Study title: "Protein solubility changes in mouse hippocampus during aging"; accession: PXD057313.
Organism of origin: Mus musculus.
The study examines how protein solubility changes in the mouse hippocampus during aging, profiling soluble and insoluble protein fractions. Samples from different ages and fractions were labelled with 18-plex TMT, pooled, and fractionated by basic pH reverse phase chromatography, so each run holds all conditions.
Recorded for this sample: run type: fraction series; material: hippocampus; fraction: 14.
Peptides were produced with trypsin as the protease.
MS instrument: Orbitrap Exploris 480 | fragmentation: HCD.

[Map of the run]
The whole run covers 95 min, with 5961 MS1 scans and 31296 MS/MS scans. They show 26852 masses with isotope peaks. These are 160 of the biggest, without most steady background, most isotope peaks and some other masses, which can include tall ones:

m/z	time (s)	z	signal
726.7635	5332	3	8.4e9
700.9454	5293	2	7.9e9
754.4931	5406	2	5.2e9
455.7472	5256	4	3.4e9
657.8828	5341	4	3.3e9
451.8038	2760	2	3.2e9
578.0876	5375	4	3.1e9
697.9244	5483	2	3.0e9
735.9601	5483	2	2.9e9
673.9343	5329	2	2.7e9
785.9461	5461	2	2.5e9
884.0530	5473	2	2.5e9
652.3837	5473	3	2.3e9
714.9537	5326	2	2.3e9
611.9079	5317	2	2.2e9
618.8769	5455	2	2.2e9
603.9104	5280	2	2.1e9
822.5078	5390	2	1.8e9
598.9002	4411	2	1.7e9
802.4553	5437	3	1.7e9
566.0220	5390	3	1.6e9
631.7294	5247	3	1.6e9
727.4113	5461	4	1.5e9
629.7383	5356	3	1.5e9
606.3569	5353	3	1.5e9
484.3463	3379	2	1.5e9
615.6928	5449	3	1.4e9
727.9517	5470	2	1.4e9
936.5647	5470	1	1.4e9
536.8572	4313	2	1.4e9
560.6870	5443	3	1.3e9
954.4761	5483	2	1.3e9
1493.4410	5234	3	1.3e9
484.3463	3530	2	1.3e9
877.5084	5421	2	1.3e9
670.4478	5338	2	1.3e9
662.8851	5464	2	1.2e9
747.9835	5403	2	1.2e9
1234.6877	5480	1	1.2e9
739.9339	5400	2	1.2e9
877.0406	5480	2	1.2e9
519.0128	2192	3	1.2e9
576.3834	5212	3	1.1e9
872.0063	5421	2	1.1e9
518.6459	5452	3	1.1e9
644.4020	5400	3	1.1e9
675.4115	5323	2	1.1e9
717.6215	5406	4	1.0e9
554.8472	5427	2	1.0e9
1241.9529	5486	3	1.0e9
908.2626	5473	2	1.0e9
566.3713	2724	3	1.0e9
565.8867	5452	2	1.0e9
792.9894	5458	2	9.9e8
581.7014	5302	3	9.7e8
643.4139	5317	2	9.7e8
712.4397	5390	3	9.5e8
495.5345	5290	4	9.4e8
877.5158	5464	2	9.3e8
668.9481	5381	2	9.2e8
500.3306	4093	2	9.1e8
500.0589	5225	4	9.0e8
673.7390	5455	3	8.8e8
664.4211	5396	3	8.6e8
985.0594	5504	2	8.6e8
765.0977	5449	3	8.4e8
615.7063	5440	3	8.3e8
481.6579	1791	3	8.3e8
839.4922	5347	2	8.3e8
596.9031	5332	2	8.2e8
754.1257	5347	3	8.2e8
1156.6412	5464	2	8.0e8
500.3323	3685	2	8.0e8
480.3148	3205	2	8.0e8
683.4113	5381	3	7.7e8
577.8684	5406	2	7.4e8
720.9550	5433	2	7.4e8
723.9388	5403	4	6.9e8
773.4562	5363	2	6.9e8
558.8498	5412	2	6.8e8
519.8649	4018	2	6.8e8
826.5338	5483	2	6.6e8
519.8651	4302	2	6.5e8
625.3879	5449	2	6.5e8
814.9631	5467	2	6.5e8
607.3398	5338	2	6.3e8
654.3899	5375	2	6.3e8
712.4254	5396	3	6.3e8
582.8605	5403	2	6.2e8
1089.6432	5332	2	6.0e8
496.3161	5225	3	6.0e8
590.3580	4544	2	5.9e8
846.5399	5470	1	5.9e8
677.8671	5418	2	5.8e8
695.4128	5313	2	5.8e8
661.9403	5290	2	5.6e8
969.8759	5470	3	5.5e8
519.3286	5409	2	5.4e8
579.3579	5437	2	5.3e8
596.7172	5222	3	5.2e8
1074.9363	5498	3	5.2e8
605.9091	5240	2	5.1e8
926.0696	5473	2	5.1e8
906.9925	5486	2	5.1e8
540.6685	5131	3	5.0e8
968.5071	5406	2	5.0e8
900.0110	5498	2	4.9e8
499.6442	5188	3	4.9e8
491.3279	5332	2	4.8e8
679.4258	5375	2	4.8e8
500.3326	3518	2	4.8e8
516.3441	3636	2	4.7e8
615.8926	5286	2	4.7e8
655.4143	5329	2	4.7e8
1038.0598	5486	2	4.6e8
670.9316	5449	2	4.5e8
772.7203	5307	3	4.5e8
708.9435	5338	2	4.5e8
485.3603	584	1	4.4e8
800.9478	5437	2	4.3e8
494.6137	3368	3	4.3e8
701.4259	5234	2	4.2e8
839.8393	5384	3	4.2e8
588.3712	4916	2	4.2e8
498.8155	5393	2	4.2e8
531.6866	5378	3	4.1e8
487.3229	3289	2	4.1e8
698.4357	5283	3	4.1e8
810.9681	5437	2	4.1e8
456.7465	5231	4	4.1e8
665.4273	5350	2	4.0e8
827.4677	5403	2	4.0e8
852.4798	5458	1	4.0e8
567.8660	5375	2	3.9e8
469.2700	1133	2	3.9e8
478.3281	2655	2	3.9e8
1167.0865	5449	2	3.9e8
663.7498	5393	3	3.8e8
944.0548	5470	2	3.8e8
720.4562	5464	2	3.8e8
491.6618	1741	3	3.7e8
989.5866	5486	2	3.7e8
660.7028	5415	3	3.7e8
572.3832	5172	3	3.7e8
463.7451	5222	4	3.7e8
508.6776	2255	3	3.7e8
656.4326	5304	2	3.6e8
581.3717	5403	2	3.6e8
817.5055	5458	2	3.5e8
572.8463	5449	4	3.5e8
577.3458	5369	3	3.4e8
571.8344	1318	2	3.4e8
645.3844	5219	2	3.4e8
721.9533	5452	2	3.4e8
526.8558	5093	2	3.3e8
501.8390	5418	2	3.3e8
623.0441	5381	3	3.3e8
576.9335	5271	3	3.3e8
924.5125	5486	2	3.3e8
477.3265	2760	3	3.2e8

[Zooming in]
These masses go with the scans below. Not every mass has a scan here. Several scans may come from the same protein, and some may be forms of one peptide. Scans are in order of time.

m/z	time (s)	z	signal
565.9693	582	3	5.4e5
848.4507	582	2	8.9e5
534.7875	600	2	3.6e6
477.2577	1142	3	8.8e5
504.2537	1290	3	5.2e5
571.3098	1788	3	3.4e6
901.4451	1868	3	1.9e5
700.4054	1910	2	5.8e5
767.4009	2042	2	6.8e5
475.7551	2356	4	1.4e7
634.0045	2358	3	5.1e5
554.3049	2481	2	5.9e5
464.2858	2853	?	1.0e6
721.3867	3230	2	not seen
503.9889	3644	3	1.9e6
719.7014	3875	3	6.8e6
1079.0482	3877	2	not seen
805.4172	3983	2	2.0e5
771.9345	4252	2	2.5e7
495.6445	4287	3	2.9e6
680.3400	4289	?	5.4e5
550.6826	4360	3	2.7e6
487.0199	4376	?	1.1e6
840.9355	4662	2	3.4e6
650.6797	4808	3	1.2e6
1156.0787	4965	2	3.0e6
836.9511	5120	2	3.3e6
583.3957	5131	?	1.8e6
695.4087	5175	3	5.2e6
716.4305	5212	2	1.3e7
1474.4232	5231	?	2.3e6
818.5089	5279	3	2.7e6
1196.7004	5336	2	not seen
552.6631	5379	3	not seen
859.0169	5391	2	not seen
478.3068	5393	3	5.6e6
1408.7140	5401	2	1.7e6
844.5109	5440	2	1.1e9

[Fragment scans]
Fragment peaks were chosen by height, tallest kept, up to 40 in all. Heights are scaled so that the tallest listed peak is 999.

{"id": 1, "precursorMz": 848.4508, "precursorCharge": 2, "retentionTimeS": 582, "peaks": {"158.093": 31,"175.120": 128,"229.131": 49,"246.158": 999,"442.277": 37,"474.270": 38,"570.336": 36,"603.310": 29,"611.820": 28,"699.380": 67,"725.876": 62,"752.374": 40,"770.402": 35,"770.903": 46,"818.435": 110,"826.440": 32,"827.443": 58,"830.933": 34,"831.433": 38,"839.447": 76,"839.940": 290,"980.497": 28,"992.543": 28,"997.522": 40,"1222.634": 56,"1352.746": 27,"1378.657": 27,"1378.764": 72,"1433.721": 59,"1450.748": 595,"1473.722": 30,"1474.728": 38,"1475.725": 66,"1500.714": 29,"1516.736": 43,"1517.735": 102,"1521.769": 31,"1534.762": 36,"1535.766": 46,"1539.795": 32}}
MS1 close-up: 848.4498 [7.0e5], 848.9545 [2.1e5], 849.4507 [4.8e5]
Candidate peptides:
1. [TMTpro]-HQEHRTEIDAR (confident, 99%)
From: Spectrin alpha chain, non-erythrocytic 1 (Sptan1, P16546)
Fragment assignments:
y1	175.120
y2	246.158
y4	474.270
y5	603.310
y8	997.522
b1	442.277
b2	570.336
b3	699.380
b5	992.543
b7	1222.634
b7^2	611.820
b9	1450.748
b9^2	725.876
y1-NH3	158.093
y2-NH3	229.131
y8-NH3	980.497
b4-H2O	818.435
b9-NH3	1433.721
precursor-H2O^2	839.447
precursor-NH3^2	839.940

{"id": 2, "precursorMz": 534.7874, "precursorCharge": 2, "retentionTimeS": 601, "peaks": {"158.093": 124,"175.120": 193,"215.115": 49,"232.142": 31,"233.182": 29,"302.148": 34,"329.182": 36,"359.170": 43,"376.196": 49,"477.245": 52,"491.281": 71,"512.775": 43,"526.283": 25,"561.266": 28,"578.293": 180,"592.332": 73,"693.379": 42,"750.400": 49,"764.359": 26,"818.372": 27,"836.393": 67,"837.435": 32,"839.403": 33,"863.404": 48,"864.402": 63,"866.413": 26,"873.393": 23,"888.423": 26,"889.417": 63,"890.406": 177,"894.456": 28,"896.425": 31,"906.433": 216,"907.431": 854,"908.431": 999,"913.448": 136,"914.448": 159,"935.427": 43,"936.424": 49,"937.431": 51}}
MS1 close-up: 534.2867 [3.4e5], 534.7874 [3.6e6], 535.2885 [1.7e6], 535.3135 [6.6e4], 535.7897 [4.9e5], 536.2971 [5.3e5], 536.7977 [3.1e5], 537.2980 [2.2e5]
Candidate peptides:
1. [TMTpro]-GETTGSGR (confident, 99%)
From: Arf-GAP with GTPase, ANK repeat and PH domain-containing protein 2 (Agap2, Q3UHD9)
Fragment assignments:
y1	175.120
y2	232.142
y4	376.196
y5	477.245
y6	578.293
b2	491.281
b3	592.332
b4	693.379
b5	750.400
b6	837.435
b7	894.456
y1-NH3	158.093
y2-NH3	215.115
y3-NH3	302.148
y4-NH3	359.170
y6-NH3	561.266

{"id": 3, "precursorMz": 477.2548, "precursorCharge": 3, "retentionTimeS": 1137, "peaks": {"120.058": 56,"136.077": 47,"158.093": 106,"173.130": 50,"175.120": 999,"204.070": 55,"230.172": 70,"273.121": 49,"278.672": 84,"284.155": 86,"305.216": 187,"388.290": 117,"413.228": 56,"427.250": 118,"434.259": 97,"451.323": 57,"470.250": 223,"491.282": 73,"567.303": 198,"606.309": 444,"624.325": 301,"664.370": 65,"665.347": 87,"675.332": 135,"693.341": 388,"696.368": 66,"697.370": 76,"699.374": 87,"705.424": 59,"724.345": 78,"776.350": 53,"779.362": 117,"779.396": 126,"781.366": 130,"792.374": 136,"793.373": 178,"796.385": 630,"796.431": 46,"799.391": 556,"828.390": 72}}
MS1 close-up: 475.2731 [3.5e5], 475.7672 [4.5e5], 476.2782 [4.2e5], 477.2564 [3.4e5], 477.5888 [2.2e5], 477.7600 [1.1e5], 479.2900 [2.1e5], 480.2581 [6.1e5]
Candidate peptides:
1. [TMTpro]-EGDSLGPGTHR (confident, 99%)
From: ubiquitinyl hydrolase 1 (Usp35, M0QWN7)
Fragment assignments:
y1	175.120
y3	413.228
y4	470.250
y5	567.303
y5^2	284.155
y6	624.325
b1	434.259
b2	491.282
b3	606.309
b4	693.341
y1-NH3	158.093
b4-H2O	675.332
a4	665.347
tag ion	305.216

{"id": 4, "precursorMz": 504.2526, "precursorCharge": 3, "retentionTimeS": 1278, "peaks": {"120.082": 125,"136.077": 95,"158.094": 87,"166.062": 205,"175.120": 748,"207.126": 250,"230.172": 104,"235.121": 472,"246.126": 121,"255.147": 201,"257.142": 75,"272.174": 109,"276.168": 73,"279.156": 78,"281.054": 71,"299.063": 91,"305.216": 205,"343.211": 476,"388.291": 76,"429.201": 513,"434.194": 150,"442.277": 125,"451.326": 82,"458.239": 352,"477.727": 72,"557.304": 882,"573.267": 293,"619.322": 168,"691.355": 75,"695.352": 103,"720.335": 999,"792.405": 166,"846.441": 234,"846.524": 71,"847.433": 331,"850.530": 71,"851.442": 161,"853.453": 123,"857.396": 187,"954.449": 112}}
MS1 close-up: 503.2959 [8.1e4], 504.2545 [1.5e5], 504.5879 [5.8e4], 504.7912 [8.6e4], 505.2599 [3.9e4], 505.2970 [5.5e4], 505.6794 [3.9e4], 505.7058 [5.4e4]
Candidate peptides:
1. [TMTpro]-HDPHFDDAPR (confident, 99%)
From: Voltage-dependent calcium channel beta subunit-associated regulatory protein (Cbarp, Q66L44)
Fragment assignments:
y1	175.120
y2	272.174
y3	343.211
y4	458.239
y5	573.267
y6	720.335
y7	857.396
y7^2	429.201
y8	954.449
y8^2	477.727
b1	442.277
b2	557.304
b2^2	279.156
y1-NH3	158.094
y2-NH3	255.147
PH-CO internal	207.126
PH internal	235.121
immonium F	120.082
tag ion	305.216

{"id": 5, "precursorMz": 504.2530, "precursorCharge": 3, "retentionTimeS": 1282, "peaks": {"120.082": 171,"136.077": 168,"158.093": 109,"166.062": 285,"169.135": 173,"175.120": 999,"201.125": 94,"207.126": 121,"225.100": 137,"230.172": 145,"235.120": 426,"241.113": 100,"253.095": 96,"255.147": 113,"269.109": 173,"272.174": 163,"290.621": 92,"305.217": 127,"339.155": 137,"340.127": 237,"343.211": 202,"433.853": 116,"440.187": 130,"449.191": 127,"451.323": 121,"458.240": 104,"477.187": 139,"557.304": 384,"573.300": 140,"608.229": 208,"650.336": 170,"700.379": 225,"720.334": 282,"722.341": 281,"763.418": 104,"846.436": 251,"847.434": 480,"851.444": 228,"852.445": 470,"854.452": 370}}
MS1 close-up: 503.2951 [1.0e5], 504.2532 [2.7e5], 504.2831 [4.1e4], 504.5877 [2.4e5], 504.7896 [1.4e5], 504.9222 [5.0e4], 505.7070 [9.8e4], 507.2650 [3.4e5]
Same precursor as scan 4 and at about the same time. The peaks in common include scan 4's b2, y1, y2, y3, y4 and y6.
Candidate peptides:
1. [TMTpro]-HDPHFDDAPR (confident, 99%)
From: Voltage-dependent calcium channel beta subunit-associated regulatory protein (Cbarp, Q66L44)
Fragment assignments:
y1	175.120
y2	272.174
y3	343.211
y4	458.240
y6	720.334
b2	557.304
y1-NH3	158.093
y2-NH3	255.147
immonium F	120.082
tag ion	305.217

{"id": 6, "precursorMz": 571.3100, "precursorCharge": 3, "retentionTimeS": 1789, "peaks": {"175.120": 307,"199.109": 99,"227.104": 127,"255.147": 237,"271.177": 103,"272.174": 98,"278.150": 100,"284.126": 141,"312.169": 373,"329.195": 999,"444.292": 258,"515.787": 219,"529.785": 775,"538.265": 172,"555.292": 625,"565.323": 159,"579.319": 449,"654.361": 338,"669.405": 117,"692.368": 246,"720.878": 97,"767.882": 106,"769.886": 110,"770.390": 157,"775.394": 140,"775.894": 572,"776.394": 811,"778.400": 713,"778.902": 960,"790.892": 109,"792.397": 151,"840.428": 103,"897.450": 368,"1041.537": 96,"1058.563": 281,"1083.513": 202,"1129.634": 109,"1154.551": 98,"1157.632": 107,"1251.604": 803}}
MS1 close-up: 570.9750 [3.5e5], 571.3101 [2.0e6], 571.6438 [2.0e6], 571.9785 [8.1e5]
Candidate peptides:
1. [TMTpro]-RPAGEGGEVPEGPR (confident, 99%)
From: Anoctamin-8 (Ano8, Q6PB70)
Fragment assignments:
y1	175.120
y2	272.174
y3	329.195
y5	555.292
y5^2	278.150
y6	654.361
y8	840.428
y9	897.450
y11	1083.513
y12	1154.551
y13	1251.604
b8	1058.563
b8^2	529.785
b9	1157.632
b9^2	579.319
b11^2	692.368
b12^2	720.878
y2-NH3	255.147
y3-NH3	312.169
y5-NH3	538.265
b2-NH3^2	271.177
b4-NH3	669.405
b8-NH3	1041.537
a9	1129.634
PE-CO internal	199.109
PE internal	227.104
PEG internal	284.126

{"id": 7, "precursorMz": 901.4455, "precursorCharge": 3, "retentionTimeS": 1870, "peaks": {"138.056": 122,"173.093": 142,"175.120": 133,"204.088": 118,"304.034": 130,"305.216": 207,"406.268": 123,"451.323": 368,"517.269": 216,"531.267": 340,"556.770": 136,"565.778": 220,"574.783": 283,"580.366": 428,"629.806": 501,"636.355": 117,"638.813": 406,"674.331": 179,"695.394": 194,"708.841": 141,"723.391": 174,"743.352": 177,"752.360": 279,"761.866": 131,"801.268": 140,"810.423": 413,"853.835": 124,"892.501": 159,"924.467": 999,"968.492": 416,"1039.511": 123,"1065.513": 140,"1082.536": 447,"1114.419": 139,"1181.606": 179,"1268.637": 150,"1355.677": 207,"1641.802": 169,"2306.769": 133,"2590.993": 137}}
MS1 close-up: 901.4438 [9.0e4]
Candidate peptides:
1. [TMTpro]-TETSSNHSQASSVNGTDDEK[TMTpro] (confident, 99%)
From: Isoform 2 of Homer protein homolog 2 (Homer2, Q9QWW1-2) (or a close relative)
Fragment assignments:
y1	451.323
y2	580.366
y3	695.394
y6	968.492
y7	1082.536
y8	1181.606
y9	1268.637
y10	1355.677
y13	1641.802
b1	406.268
b3	636.355
b4	723.391
b5	810.423
b6	924.467
b7^2	531.267
b8^2	574.783
b9^2	638.813
b10^2	674.331
y7-NH3	1065.513
b8-H2O^2	565.778
b9-H2O^2	629.806
b11-H2O^2	708.841
b12-H2O^2	752.360
tag ion	305.216

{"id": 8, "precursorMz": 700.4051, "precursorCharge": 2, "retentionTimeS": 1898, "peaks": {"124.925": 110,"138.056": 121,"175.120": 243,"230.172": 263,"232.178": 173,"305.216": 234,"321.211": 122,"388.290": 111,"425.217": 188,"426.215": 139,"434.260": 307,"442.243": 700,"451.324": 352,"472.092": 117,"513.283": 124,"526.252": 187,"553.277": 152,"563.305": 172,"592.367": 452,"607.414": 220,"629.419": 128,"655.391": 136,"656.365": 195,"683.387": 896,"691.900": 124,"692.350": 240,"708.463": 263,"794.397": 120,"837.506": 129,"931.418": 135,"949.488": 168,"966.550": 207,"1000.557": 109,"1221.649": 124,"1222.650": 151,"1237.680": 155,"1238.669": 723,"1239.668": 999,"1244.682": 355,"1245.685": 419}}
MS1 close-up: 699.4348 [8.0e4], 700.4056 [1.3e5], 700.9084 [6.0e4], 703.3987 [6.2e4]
Candidate peptides:
1. [TMTpro]-EEETGVK[TMTpro] (fairly confident, 95%)
From: Myeloid cell nuclear differentiation antigen-like protein (Mndal, D0QMC3) (or a close relative)
Fragment assignments:
y1	451.324
y3	607.414
y4	708.463
y5	837.506
y6	966.550
b1	434.260
b2	563.305
b3	692.350
b6	949.488
tag ion	305.216

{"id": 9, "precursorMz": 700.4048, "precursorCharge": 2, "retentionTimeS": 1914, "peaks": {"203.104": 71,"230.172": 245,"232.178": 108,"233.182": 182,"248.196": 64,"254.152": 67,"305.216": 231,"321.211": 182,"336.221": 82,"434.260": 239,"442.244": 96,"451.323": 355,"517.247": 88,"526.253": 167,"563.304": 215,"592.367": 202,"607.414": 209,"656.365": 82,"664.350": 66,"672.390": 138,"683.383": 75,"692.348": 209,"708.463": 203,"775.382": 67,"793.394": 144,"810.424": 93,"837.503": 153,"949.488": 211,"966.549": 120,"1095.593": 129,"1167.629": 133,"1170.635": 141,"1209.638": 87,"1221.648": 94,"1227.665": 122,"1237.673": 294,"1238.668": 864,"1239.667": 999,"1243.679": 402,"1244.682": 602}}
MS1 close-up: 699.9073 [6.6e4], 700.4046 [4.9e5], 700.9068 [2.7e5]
Same precursor as scan 8 and at about the same time. The peaks in common include that scan's b2, b3, b6, y1, y3, y4, y5 and y6.
Candidate peptides:
1. [TMTpro]-EEETGVK[TMTpro] (confident, 98%)
From: Myeloid cell nuclear differentiation antigen-like protein (Mndal, D0QMC3) (or a close relative)
Fragment assignments:
y1	451.323
y3	607.414
y4	708.463
y5	837.503
y6	966.549
b1	434.260
b2	563.304
b3	692.348
b4	793.394
b6	949.488
b4-H2O	775.382
a3	664.350
tag ion	305.216

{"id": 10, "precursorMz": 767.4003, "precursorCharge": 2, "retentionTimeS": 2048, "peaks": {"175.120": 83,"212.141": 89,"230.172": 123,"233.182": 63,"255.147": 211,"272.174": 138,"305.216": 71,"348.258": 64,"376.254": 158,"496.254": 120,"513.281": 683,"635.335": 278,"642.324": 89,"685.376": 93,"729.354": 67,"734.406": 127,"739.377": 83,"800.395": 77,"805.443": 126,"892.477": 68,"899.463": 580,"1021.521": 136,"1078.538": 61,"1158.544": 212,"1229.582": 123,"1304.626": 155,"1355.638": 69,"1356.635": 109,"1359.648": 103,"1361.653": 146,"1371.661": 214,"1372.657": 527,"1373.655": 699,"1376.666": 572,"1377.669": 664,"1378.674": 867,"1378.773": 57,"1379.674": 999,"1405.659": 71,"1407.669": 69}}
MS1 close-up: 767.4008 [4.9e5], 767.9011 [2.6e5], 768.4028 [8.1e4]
Candidate peptides:
1. [TMTpro]-AGSDVASEGPSPR (confident, 99%)
From: Transmembrane protein 229A (Tmem229a, B9EJI9)
Fragment assignments:
y1	175.120
y2	272.174
y5	513.281
y6	642.324
y7	729.354
y8	800.395
y9	899.463
y12	1158.544
b1	376.254
b4	635.335
b5	734.406
b6	805.443
b7	892.477
b8	1021.521
b9	1078.538
y2-NH3	255.147
y5-NH3	496.254
a1	348.258
tag ion	305.216

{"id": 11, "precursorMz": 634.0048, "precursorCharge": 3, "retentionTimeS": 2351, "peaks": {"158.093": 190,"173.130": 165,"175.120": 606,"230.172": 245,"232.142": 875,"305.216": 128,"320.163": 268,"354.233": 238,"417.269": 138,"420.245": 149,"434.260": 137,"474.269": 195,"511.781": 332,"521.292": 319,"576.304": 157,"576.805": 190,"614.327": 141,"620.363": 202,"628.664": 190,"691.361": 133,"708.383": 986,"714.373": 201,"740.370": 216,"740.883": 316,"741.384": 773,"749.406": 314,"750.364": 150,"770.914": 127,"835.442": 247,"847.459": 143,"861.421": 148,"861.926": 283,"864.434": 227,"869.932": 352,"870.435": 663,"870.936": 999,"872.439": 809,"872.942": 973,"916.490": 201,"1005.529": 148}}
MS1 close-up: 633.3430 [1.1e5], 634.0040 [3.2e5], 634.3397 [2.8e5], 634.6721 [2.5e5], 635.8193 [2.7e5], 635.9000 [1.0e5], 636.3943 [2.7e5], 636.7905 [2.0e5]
Candidate peptides:
1. [TMTpro]-DTVEESARPHLEGR (confident, 99%)
From: NADH:ubiquinone oxidoreductase core subunit V3 (Ndufv3, Q3U422)
Fragment assignments:
y1	175.120
y2	232.142
y4	474.269
y6	708.383
y9^2	511.781
y10^2	576.304
y13^2	740.883
b1	420.245
b2	521.292
b3	620.363
b4	749.406
y1-NH3	158.093
y6-NH3	691.361
y7-NH3	847.459
y9-NH3	1005.529
tag ion	305.216
y10^2 M+1	576.805

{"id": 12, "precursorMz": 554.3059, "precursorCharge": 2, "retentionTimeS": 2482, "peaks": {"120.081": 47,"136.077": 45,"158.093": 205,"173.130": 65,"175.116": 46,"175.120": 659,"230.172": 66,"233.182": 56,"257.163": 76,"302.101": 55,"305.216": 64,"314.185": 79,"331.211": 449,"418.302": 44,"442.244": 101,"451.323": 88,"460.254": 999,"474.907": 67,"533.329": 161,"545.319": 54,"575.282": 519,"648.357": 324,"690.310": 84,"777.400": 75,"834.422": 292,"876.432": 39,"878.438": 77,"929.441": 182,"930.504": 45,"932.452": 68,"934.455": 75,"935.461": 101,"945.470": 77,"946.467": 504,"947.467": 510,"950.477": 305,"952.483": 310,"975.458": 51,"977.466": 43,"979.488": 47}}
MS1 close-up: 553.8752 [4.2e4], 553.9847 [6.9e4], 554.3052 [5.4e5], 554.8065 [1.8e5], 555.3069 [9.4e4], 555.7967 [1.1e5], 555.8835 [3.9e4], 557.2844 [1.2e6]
Candidate peptides:
1. [TMTpro]-LDDEGVR (confident, 99%)
From: Leucine carboxyl methyltransferase 1 (Lcmt1, A2RTH5)
Fragment assignments:
y1	175.120
y3	331.211
y4	460.254
y5	575.282
y6	690.310
b1	418.302
b2	533.329
b3	648.357
b4	777.400
b5	834.422
y1-NH3	158.093
y2-NH3	257.163
y3-NH3	314.185
y4-H2O	442.244
DEG internal	302.101
tag ion	305.216

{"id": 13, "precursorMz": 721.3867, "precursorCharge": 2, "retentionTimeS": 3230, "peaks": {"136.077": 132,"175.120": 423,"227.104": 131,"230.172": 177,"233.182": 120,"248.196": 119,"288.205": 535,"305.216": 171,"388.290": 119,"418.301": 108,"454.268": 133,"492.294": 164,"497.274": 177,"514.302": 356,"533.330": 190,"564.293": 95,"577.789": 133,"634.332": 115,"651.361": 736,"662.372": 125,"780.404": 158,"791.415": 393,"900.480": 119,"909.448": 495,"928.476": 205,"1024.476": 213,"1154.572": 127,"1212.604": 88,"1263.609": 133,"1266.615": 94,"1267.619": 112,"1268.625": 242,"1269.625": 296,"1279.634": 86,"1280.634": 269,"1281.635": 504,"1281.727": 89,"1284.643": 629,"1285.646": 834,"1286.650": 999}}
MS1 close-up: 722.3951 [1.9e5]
Candidate peptides:
1. [TMTpro]-LDEEHPELR (confident, 99%)
From: Secernin-1 (Scrn1, Q9CZC8)
Fragment assignments:
y1	175.120
y2	288.205
y4	514.302
y5	651.361
y6	780.404
y7	909.448
y8	1024.476
b1	418.301
b2	533.330
b3	662.372
b4	791.415
b5	928.476
b7	1154.572
b7^2	577.789
b8^2	634.332
y4-NH3	497.274
a5	900.480
PE internal	227.104
tag ion	305.216

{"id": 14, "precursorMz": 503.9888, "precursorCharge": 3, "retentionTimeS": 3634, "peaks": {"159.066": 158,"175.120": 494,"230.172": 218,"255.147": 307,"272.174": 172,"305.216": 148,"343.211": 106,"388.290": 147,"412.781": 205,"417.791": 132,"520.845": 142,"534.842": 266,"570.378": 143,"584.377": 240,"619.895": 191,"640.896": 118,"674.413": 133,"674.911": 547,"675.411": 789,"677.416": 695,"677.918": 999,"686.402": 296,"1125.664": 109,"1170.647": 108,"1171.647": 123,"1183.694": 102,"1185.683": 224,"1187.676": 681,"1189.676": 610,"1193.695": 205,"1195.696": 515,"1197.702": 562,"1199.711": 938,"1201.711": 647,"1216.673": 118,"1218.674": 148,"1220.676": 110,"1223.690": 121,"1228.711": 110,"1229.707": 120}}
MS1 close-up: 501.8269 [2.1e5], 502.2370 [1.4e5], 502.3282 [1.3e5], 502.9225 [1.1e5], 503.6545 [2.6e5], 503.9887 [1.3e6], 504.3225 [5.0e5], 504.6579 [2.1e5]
Candidate peptides:
1. [TMTpro]-SK[TMTpro]PFVAPR (confident, 99%)
From: HEAT repeat-containing protein 5B (Heatr5b, Q8C547)
Fragment assignments:
y1	175.120
y2	272.174
y3	343.211
y6	686.402
b2^2	412.781
b4^2	534.842
b5^2	584.377
b6^2	619.895
y2-NH3	255.147
tag ion	305.216

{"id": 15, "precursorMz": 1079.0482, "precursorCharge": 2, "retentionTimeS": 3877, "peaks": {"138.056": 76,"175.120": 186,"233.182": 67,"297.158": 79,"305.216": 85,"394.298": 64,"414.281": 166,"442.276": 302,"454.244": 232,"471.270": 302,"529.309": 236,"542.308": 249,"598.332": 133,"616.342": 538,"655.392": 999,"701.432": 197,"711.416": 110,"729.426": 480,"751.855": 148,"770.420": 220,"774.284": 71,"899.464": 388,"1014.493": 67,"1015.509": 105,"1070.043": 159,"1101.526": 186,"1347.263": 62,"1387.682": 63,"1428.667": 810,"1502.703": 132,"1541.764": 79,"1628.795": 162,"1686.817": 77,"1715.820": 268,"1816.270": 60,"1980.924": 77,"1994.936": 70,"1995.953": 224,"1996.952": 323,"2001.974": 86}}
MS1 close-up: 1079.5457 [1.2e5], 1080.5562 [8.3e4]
Candidate peptides:
1. [TMTpro]-HSSLPTESDEDIAPAQR (confident, 99%)
From: AP-3 complex subunit delta-1 (Ap3d1, O54774)
Fragment assignments:
y1	175.120
y4	471.270
y5	542.308
y6	655.392
y7	770.420
y8	899.464
y9	1014.493
y10	1101.526
y13	1428.667
y14	1541.764
y15	1628.795
y16	1715.820
b1	442.276
b2	529.309
b3	616.342
b4	729.426
b10	1387.682
b11	1502.703
b11^2	751.855
b13	1686.817
y4-NH3	454.244
b3-H2O	598.332
b4-H2O	711.416
a1	414.281
a4	701.432
precursor-H2O^2	1070.043
PAQ internal	297.158
tag ion	305.216

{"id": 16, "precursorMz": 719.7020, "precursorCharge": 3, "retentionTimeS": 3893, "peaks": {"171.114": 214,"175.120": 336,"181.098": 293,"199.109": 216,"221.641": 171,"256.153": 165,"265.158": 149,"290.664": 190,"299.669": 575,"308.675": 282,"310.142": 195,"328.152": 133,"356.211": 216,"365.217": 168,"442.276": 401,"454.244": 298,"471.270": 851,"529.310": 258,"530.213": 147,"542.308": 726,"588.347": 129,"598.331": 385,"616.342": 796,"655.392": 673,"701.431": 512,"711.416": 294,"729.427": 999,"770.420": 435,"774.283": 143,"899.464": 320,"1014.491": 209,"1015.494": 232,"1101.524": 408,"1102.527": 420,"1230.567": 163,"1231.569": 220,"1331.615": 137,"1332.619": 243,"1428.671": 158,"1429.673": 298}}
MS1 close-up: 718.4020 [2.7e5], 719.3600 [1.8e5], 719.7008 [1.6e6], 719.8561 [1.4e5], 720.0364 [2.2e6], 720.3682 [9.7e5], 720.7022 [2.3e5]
Same neutral mass as scan 15, in a different charge state and at about the same time. Shared peaks include scan 15's y4, y5, y6, y7, y8, y9, y10 and y13.
Candidate peptides:
1. [TMTpro]-HSSLPTESDEDIAPAQR (confident, 99%)
From: AP-3 complex subunit delta-1 (Ap3d1, O54774)
Fragment assignments:
y1	175.120
y4	471.270
y5	542.308
y6	655.392
y7	770.420
y8	899.464
y9	1014.491
y10	1101.524
y11	1230.567
y12	1331.615
y13	1428.671
b1	442.276
b1^2	221.641
b2	529.310
b2^2	265.158
b3	616.342
b3^2	308.675
b4	729.427
b4^2	365.217
y4-NH3	454.244
b2-H2O^2	256.153
b3-H2O	598.331
b3-H2O^2	299.669
b4-H2O	711.416
b4-H2O^2	356.211
a3	588.347
a4	701.431
PT-CO internal	171.114
PT-H2O internal	181.098
PT internal	199.109
PTE-H2O internal	310.142
PTE internal	328.152
PTESD internal	530.213
y9 M+1	1015.494
y10 M+1	1102.527
y11 M+1	1231.569

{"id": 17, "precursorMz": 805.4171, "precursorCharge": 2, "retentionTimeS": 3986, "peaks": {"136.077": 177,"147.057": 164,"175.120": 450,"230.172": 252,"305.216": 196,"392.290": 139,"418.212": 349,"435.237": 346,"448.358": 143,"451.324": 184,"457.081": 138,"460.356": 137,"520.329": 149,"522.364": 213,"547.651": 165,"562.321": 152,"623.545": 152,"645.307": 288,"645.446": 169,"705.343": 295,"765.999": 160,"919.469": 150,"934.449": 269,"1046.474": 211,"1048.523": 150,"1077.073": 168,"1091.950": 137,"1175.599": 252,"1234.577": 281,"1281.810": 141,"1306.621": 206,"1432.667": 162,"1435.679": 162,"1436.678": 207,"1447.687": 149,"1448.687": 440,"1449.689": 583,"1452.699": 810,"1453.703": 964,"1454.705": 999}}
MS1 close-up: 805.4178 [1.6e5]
Candidate peptides:
1. [TMTpro]-AGEEDQLQPYR (confident, 99%)
From: Patatin-like phospholipase domain-containing protein 2 (Pnpla2, Q8BJ56)
Fragment assignments:
y1	175.120
y3	435.237
y7	919.469
y10	1234.577
b3	562.321
b6	934.449
b8	1175.599
y3-NH3	418.212
immonium Y	136.077
tag ion	305.216

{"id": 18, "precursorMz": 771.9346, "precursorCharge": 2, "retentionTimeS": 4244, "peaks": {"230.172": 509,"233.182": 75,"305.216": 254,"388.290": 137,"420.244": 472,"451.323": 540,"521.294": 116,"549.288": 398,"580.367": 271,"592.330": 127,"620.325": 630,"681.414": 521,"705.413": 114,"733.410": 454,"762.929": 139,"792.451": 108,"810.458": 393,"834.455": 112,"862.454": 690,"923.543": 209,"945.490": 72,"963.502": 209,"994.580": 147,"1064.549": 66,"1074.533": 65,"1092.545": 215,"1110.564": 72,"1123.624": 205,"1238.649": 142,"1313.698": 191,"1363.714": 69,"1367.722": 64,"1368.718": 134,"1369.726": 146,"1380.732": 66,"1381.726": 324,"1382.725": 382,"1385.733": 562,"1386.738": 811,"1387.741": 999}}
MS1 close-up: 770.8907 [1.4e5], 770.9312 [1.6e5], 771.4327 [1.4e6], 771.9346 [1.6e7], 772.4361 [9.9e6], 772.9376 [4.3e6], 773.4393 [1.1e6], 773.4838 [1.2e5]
Candidate peptides:
1. [TMTpro]-DEALETEK[TMTpro] (confident, 99%)
From: Beta-centractin (Actr1b, Q8R5C5)
Fragment assignments:
y1	451.323
y2	580.367
y3	681.414
y4	810.458
y5	923.543
y6	994.580
y7	1123.624
b1	420.244
b2	549.288
b3	620.325
b4	733.410
b5	862.454
b6	963.502
b7	1092.545
y4-H2O	792.451
b6-H2O	945.490
b7-H2O	1074.533
a2	521.294
a3	592.330
a4	705.413
a5	834.455
a7	1064.549
precursor-H2O^2	762.929
tag ion	305.216

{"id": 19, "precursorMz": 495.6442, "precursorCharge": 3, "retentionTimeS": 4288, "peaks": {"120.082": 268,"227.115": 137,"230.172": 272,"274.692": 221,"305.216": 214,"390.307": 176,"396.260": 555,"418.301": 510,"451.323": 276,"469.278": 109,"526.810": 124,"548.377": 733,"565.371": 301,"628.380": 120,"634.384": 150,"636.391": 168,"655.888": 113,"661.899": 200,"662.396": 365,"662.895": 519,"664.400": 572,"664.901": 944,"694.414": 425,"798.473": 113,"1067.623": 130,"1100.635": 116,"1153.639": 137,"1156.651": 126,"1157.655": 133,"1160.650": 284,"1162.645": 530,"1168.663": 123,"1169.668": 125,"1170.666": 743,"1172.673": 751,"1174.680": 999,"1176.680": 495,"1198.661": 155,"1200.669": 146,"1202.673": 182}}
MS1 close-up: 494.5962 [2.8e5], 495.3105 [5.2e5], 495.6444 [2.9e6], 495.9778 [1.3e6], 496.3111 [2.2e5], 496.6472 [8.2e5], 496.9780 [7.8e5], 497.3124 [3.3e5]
Candidate peptides:
1. [TMTpro]-IFESRPK[TMTpro] (confident, 98%)
From: Glutathione S-transferase theta-3 (Gstt3, Q99L20)
Fragment assignments:
y1	451.323
y2	548.377
y2^2	274.692
y4^2	396.260
y6	1067.623
b1	418.301
b2	565.371
b3	694.414
b5^2	469.278
a1	390.307
immonium F	120.082
tag ion	305.216

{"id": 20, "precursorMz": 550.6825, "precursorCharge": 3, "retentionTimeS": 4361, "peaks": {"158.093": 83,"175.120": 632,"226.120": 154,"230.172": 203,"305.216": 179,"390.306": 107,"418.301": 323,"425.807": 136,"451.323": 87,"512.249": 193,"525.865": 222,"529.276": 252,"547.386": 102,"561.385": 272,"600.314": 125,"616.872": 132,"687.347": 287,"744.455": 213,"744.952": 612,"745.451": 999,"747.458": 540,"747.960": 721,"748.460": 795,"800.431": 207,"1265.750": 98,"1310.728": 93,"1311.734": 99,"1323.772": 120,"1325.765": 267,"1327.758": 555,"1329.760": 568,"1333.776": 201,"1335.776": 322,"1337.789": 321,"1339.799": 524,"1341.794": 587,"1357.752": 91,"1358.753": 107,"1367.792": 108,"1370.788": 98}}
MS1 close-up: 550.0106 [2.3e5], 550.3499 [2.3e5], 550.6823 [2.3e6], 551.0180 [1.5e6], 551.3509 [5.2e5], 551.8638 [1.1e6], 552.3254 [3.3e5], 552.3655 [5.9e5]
Candidate peptides:
1. [TMTpro]-IK[TMTpro]ISAPQER (confident, 99%)
From: Beta-centractin (Actr1b, Q8R5C5)
Fragment assignments:
y1	175.120
y4	529.276
y5	600.314
y6	687.347
y7	800.431
y8^2	616.872
b1	418.301
b2^2	425.807
b4^2	525.865
b5^2	561.385
y1-NH3	158.093
y4-NH3	512.249
a1	390.306
tag ion	305.216

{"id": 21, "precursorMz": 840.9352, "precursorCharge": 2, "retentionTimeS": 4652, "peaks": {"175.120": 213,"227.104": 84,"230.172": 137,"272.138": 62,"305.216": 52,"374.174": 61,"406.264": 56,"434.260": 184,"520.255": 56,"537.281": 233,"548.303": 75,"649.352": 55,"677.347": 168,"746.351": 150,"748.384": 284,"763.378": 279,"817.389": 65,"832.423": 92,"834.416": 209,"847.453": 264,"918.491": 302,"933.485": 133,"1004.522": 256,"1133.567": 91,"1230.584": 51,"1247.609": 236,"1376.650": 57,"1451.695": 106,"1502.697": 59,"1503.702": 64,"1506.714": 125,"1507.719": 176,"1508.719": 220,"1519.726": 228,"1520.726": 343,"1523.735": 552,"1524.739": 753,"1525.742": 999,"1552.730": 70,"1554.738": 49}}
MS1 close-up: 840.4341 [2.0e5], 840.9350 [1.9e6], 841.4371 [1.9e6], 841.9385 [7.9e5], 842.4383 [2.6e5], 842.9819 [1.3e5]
Candidate peptides:
1. [TMTpro]-ENEAVAPEFTNR (confident, 99%)
From: Large ribosomal subunit protein uL18m (Mrpl18, Q9CQL5)
Fragment assignments:
y1	175.120
y4	537.281
y6	763.378
y7	834.416
y8	933.485
y9	1004.522
y10	1133.567
y11	1247.609
b1	434.260
b2	548.303
b3	677.347
b4	748.384
b5	847.453
b6	918.491
y2-NH3	272.138
y4-NH3	520.255
y6-NH3	746.351
y7-NH3	817.389
y11-NH3	1230.584
a1	406.264
a3	649.352
precursor-NH3^2	832.423
PE internal	227.104
PEF internal	374.174
tag ion	305.216

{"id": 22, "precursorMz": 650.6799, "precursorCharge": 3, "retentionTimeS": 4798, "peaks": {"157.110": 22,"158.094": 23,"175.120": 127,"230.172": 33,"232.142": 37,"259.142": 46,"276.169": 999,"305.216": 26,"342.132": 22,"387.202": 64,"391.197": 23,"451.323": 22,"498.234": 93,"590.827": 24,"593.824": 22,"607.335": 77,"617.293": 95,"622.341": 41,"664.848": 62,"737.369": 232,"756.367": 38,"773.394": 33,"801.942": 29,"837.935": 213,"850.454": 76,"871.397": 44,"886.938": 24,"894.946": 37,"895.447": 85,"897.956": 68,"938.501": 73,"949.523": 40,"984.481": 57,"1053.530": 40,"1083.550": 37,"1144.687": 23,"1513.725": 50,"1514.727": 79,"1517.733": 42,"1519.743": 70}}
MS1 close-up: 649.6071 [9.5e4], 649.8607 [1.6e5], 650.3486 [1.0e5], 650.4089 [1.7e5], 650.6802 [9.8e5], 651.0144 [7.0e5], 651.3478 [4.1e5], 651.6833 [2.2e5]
Candidate peptides:
1. [TMTpro]-TTDDIVLDRPEDTR (confident, 99%)
From: KICSTOR complex protein SZT2 (Szt2, A2A9C3)
Fragment assignments:
y1	175.120
y2	276.169
y3	391.197
y5	617.293
y6	773.394
y6^2	387.202
y10^2	607.335
y11^2	664.848
b3	622.341
b4	737.369
b5	850.454
b6	949.523
b12^2	837.935
y1-H2O	157.110
y1-NH3	158.094
y2-NH3	259.142
y6-NH3	756.367
y7-NH3	871.397
y8-NH3	984.481
y9-NH3	1083.550
PED internal	342.132
DRPE internal	498.234
tag ion	305.216

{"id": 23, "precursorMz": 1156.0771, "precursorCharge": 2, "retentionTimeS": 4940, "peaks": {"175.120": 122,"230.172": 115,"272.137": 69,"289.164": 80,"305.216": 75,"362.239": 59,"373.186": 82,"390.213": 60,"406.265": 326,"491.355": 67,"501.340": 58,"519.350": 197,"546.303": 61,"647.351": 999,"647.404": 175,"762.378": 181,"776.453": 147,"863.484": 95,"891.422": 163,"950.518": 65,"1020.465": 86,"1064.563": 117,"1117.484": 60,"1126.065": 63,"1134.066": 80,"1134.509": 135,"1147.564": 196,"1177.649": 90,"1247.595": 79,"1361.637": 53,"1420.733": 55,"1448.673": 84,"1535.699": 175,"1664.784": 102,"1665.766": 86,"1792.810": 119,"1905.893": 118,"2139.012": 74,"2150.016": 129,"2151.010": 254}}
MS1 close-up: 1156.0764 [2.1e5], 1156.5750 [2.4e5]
Candidate peptides:
1. [TMTpro]-TIQESSNLNEEDTGVTNR (confident, 99%)
From: Rho GTPase-activating protein 21 (Arhgap21, Q6DFV3)
Fragment assignments:
y1	175.120
y2	289.164
y3	390.213
y5	546.303
y6	647.351
y7	762.378
y8	891.422
y9	1020.465
y10	1134.509
y11	1247.595
y12	1361.637
y13	1448.673
y14	1535.699
y16	1792.810
y17	1905.893
b1	406.265
b2	519.350
b3	647.404
b4	776.453
b5	863.484
b6	950.518
b7	1064.563
b8	1177.649
b10	1420.733
y2-NH3	272.137
y3-NH3	373.186
y10-NH3	1117.484
b2-H2O	501.340
a2	491.355
precursor-NH3^2	1147.564
tag ion	305.216

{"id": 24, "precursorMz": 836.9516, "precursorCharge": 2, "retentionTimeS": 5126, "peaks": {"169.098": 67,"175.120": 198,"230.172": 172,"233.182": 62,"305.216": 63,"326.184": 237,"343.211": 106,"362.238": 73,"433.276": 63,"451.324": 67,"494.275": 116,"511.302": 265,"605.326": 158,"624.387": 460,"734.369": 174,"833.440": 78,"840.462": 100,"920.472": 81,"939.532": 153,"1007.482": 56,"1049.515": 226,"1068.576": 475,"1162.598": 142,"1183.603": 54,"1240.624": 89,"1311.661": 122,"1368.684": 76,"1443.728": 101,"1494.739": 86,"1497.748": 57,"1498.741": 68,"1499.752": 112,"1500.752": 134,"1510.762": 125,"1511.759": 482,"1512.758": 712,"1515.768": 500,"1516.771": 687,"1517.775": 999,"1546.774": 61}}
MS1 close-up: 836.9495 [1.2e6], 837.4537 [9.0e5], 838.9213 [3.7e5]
Candidate peptides:
1. [TMTpro]-GAGDEVSELPAPAR (confident, 99%)
From: Voltage-dependent calcium channel beta subunit-associated regulatory protein (Cbarp, Q66L44)
Fragment assignments:
y1	175.120
y3	343.211
y5	511.302
y6	624.387
y8	840.462
y9	939.532
y10	1068.576
y11	1183.603
y12	1240.624
y13	1311.661
b1	362.238
b2	433.276
b4	605.326
b5	734.369
b6	833.440
b7	920.472
b8	1049.515
b9	1162.598
y3-NH3	326.184
y5-NH3	494.275
PA internal	169.098
tag ion	305.216

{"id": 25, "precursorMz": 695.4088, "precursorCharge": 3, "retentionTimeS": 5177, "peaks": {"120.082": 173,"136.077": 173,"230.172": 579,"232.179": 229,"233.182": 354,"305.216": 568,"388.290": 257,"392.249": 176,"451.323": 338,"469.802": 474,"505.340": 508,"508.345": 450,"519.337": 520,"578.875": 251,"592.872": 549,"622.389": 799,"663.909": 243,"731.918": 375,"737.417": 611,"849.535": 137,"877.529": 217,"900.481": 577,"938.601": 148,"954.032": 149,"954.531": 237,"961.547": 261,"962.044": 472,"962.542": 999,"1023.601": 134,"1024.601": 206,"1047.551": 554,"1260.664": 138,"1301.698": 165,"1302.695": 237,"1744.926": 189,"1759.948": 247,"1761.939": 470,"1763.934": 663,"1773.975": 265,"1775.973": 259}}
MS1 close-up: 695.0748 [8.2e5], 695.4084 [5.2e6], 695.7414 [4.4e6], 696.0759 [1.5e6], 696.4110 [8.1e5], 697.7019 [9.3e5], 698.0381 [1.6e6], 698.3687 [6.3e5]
Candidate peptides:
1. [TMTpro]-SK[TMTpro]NVFYDNGK[TMTpro] (confident, 99%)
From: Kinase suppressor of Ras 1 (Ksr1, Q61097) (or a close relative)
Fragment assignments:
y1	451.323
y2	508.345
y3	622.389
y4	737.417
y5	900.481
y6	1047.551
y8	1260.664
b1	392.249
b3	938.601
b3^2	469.802
b4^2	519.337
b5^2	592.872
b7^2	731.918
immonium F	120.082
immonium Y	136.077
tag ion	305.216

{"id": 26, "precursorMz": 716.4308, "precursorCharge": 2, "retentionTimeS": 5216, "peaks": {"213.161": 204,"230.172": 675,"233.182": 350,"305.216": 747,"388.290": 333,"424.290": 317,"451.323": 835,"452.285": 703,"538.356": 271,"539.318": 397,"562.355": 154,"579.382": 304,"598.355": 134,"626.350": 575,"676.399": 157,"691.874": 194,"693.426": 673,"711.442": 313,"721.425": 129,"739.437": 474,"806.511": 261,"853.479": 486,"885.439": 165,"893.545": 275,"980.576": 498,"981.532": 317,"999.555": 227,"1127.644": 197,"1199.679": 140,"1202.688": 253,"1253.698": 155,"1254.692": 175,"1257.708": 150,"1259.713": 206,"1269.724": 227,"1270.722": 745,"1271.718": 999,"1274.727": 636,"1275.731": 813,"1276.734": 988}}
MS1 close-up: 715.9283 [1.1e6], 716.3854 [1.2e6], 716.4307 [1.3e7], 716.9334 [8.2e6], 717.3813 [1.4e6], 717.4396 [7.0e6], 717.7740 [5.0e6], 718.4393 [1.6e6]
Candidate peptides:
1. [TMTpro]-FSSLNQK[TMTpro] (confident, 99%)
From: Phosphatidylinositide phosphatase SAC2 (Inpp5f, Q8CDA1)
Fragment assignments:
y1	451.323
y2	579.382
y3	693.426
y4	806.511
y5	893.545
y6	980.576
b1	452.285
b2	539.318
b3	626.350
b4	739.437
b5	853.479
b6	981.532
y2-NH3	562.355
y3-NH3	676.399
b4-H2O	721.425
a1	424.290
a3	598.355
a4	711.442
tag ion	305.216

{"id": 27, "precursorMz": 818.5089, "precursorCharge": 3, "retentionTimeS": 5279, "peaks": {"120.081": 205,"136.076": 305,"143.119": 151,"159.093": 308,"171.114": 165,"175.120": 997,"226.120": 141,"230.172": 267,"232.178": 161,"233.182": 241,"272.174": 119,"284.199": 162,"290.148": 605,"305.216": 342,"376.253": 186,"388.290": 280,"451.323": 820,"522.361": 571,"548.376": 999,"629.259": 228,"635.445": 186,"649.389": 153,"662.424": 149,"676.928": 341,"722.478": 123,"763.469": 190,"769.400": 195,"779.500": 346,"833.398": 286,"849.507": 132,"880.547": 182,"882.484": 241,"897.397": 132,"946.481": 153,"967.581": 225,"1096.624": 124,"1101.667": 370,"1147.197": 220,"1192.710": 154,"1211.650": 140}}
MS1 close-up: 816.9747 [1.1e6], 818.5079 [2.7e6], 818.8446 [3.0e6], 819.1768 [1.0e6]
Candidate peptides:
1. [TMTpro]-ATATISAK[TMTpro]PQITNPK[TMTpro] (confident, 99%)
From: WW domain-binding protein 11 (Wbp11, Q923D5)
Fragment assignments:
y1	451.323
y2	548.376
y3	662.424
y4	763.469
y7	1101.667
b1	376.253
b4	649.389
b6	849.507
b8^2	676.928
tag ion	305.216

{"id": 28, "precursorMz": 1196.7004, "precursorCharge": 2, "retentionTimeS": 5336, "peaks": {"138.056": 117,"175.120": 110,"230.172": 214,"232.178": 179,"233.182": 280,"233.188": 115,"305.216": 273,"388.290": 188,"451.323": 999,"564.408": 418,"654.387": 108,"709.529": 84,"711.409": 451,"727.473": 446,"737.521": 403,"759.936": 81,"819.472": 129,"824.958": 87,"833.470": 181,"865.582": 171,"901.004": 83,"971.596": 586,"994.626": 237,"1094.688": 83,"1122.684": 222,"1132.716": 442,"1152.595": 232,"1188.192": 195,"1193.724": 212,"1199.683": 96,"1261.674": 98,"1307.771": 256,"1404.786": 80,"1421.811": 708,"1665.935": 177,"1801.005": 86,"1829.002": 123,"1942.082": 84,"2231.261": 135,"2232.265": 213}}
Candidate peptides:
1. [TMTpro]-K[TMTpro]QEQANNPFYIK[TMTpro] (confident, 99%)
From: AP-3 complex subunit delta-1 (Ap3d1, O54774)
Fragment assignments:
y1	451.323
y2	564.408
y3	727.473
y5	971.596
y7	1199.683
b1	737.521
b2	865.582
b3	994.626
b4	1122.684
b5	1193.724
b6	1307.771
b6^2	654.387
b7	1421.811
b7^2	711.409
b8^2	759.936
b9	1665.935
b9^2	833.470
b10	1829.002
b11	1942.082
b7-NH3	1404.786
b9-NH3^2	824.958
a1	709.529
a4	1094.688
a10	1801.005
precursor-NH3^2	1188.192
tag ion	305.216

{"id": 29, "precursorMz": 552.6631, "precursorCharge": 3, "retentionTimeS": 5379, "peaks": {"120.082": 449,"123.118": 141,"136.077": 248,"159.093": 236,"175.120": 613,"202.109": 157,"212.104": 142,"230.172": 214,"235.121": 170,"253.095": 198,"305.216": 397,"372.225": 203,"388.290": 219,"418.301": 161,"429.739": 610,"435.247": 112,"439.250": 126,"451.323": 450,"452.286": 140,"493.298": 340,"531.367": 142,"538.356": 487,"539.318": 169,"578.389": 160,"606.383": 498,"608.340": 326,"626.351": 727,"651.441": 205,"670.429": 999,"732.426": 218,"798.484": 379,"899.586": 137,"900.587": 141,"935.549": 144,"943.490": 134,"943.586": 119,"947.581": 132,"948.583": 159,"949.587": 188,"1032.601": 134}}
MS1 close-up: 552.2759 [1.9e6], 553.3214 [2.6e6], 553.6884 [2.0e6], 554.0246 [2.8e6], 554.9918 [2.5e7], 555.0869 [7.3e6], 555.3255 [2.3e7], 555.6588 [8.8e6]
Candidate peptides:
1. [TMTpro]-TSIHDFLSK[TMTpro] (confident, 99%)
From: Girdin (Ccdc88a, Q5SNZ0)
Fragment assignments:
y1	451.323
y2	538.356
y3	651.441
b2	493.298
b3	606.383
b4^2	372.225
b5^2	429.739
a3	578.389
immonium F	120.082
tag ion	305.216

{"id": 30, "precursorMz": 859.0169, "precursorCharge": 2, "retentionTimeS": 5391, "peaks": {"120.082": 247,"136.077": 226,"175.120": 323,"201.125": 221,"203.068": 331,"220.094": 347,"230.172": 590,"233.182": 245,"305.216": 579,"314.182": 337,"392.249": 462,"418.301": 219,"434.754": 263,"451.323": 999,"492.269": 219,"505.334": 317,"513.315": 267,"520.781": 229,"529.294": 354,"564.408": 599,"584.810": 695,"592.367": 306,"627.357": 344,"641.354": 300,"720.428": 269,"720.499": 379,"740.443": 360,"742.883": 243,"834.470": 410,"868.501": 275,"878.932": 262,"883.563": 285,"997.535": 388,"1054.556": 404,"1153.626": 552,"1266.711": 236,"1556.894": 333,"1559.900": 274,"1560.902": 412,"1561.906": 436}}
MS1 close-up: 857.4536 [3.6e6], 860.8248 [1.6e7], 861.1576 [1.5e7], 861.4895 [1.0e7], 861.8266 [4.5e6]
Candidate peptides:
1. [TMTpro]-SLSQNYGVLK[TMTpro] (confident, 99%)
From: Peroxiredoxin-2 (Prdx2, Q61171)
Fragment assignments:
y1	451.323
y2	564.408
y4	720.499
y5	883.563
b1	392.249
b2	505.334
b3	592.367
b4	720.428
b5	834.470
b6	997.535
b7	1054.556
b8	1153.626
b9	1266.711
LS internal	201.125
immonium Y	136.077
tag ion	305.216

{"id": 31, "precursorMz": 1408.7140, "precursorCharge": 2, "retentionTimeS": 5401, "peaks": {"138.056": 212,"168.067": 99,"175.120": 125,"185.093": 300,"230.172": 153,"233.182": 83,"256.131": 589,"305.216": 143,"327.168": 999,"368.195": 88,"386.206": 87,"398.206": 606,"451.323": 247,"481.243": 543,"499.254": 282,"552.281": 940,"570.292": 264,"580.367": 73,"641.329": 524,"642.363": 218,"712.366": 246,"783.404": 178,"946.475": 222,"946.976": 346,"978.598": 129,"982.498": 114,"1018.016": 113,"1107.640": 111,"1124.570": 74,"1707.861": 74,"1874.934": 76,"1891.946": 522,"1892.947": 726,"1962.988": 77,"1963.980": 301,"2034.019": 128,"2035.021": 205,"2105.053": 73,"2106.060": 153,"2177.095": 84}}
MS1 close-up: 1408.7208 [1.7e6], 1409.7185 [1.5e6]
Candidate peptides:
1. [Acetyl]-AAAAATAAAAAAPSGGGGGGEEERLEEK[TMTpro] (confident, 99%)
From: Isoform B of Methyl-CpG-binding protein 2 (Mecp2, Q9Z2D6-2) (or a close relative)
Fragment assignments:
y1	451.323
y2	580.367
y5	978.598
y6	1107.640
y14	1707.861
y16	1891.946
y16^2	946.475
y17	1962.988
y18	2034.019
y19	2105.053
b2	185.093
b3	256.131
b4	327.168
b5	398.206
b6	499.254
b7	570.292
b8	641.329
b9	712.366
b10	783.404
b6-H2O	481.243
b7-H2O	552.281
tag ion	305.216
y16^2 M+1	946.976
y16 M+1	1892.947
y18 M+1	2035.021
y19 M+1	2106.060

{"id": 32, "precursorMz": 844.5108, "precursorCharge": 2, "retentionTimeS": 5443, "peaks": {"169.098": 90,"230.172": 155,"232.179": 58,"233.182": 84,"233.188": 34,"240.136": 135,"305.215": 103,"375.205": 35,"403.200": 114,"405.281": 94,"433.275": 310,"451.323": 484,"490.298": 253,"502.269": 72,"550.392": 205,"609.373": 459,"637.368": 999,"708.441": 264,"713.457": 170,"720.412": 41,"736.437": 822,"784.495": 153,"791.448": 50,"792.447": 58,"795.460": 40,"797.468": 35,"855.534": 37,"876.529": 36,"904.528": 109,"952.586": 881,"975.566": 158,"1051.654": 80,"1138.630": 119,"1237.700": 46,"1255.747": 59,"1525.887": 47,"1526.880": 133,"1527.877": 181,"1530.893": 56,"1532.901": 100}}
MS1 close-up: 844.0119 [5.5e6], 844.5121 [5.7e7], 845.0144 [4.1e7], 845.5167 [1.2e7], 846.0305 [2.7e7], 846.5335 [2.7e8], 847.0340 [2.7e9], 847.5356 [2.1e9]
Candidate peptides:
1. [TMTpro]-QGFVPAAYVK[TMTpro] (confident, 99%)
From: Spectrin alpha chain, non-erythrocytic 1 (Sptan1, P16546)
Fragment assignments:
y1	451.323
y2	550.392
y3	713.457
y4	784.495
y5	855.534
y6	952.586
y7	1051.654
y9	1255.747
b1	433.275
b2	490.298
b3	637.368
b4	736.437
b6	904.528
b7	975.566
b8	1138.630
b9	1237.700
a1	405.281
a3	609.373
a4	708.441
a6	876.529
PA internal	169.098
PAA internal	240.136
PAAY internal	403.200
PAAYV internal	502.269
tag ion	305.215

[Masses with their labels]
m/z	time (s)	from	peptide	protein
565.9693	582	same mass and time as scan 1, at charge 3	[TMTpro]-HQEHRTEIDAR	Sptan1
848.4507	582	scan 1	[TMTpro]-HQEHRTEIDAR	Sptan1
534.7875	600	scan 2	[TMTpro]-GETTGSGR	Agap2
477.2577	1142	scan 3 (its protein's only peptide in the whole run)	[TMTpro]-EGDSLGPGTHR	Usp35 (rests on one peptide)
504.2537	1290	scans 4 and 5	[TMTpro]-HDPHFDDAPR	Cbarp
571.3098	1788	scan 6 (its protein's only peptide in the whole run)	[TMTpro]-RPAGEGGEVPEGPR	Ano8 (rests on one peptide)
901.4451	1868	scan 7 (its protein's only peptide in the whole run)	[TMTpro]-TETSSNHSQASSVNGTDDEK[TMTpro]	Homer2 (or a close relative) (rests on one peptide)
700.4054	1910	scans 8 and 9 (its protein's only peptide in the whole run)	[TMTpro]-EEETGVK[TMTpro]	Mndal (or a close relative) (rests on one peptide)
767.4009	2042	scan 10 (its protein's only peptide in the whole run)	[TMTpro]-AGSDVASEGPSPR	Tmem229a (rests on one peptide)
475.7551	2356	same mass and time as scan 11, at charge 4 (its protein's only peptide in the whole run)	[TMTpro]-DTVEESARPHLEGR	Ndufv3 (rests on one peptide)
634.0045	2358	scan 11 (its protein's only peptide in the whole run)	[TMTpro]-DTVEESARPHLEGR	Ndufv3 (rests on one peptide)
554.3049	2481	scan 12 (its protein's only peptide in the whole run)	[TMTpro]-LDDEGVR	Lcmt1 (rests on one peptide)
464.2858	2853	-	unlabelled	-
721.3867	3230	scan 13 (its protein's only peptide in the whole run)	[TMTpro]-LDEEHPELR	Scrn1 (rests on one peptide)
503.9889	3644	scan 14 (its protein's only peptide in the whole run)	[TMTpro]-SK[TMTpro]PFVAPR	Heatr5b (rests on one peptide)
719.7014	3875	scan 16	[TMTpro]-HSSLPTESDEDIAPAQR	Ap3d1
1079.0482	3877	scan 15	[TMTpro]-HSSLPTESDEDIAPAQR	Ap3d1
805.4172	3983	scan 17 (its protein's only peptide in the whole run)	[TMTpro]-AGEEDQLQPYR	Pnpla2 (rests on one peptide)
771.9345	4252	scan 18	[TMTpro]-DEALETEK[TMTpro]	Actr1b
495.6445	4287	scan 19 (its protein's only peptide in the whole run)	[TMTpro]-IFESRPK[TMTpro]	Gstt3 (rests on one peptide)
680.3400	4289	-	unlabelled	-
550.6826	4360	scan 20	[TMTpro]-IK[TMTpro]ISAPQER	Actr1b
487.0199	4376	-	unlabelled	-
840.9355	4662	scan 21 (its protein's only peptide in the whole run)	[TMTpro]-ENEAVAPEFTNR	Mrpl18 (rests on one peptide)
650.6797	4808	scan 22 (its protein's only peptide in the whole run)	[TMTpro]-TTDDIVLDRPEDTR	Szt2 (rests on one peptide)
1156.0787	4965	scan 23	[TMTpro]-TIQESSNLNEEDTGVTNR	Arhgap21
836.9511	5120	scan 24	[TMTpro]-GAGDEVSELPAPAR	Cbarp
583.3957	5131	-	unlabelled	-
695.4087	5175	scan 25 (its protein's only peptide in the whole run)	[TMTpro]-SK[TMTpro]NVFYDNGK[TMTpro]	Ksr1 (or a close relative) (rests on one peptide)
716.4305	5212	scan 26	[TMTpro]-FSSLNQK[TMTpro]	Inpp5f
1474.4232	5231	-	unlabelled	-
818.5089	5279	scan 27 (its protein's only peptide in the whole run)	[TMTpro]-ATATISAK[TMTpro]PQITNPK[TMTpro]	Wbp11 (rests on one peptide)
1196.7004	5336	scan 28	[TMTpro]-K[TMTpro]QEQANNPFYIK[TMTpro]	Ap3d1
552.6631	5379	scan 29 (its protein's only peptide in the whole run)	[TMTpro]-TSIHDFLSK[TMTpro]	Ccdc88a (rests on one peptide)
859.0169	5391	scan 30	[TMTpro]-SLSQNYGVLK[TMTpro]	Prdx2
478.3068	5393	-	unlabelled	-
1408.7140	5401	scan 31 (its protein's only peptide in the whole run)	[Acetyl]-AAAAATAAAAAAPSGGGGGGEEERLEEK[TMTpro]	Mecp2 (or a close relative) (rests on one peptide)
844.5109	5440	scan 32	[TMTpro]-QGFVPAAYVK[TMTpro]	Sptan1

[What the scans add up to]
- Scans 1 and 32: 2 peptides of Spectrin alpha chain, non-erythrocytic 1 (Sptan1, P16546). These scans cover residues 1013-1022 and 1381-1391 of its 2472 residues.
- Scans 4, 5 and 24: 2 peptides of Voltage-dependent calcium channel beta subunit-associated regulatory protein (Cbarp, Q66L44). These scans cover residues 506-519 and 552-561 of its 698 residues.
- Scans 15, 16 and 28: 2 peptides of AP-3 complex subunit delta-1 (Ap3d1, O54774). These scans cover residues 673-684 and 753-769 of its 1199 residues.
- Scans 18 and 20: 2 peptides of Beta-centractin (Actr1b, Q8R5C5). These scans cover residues 231-238 and 328-336 of its 376 residues.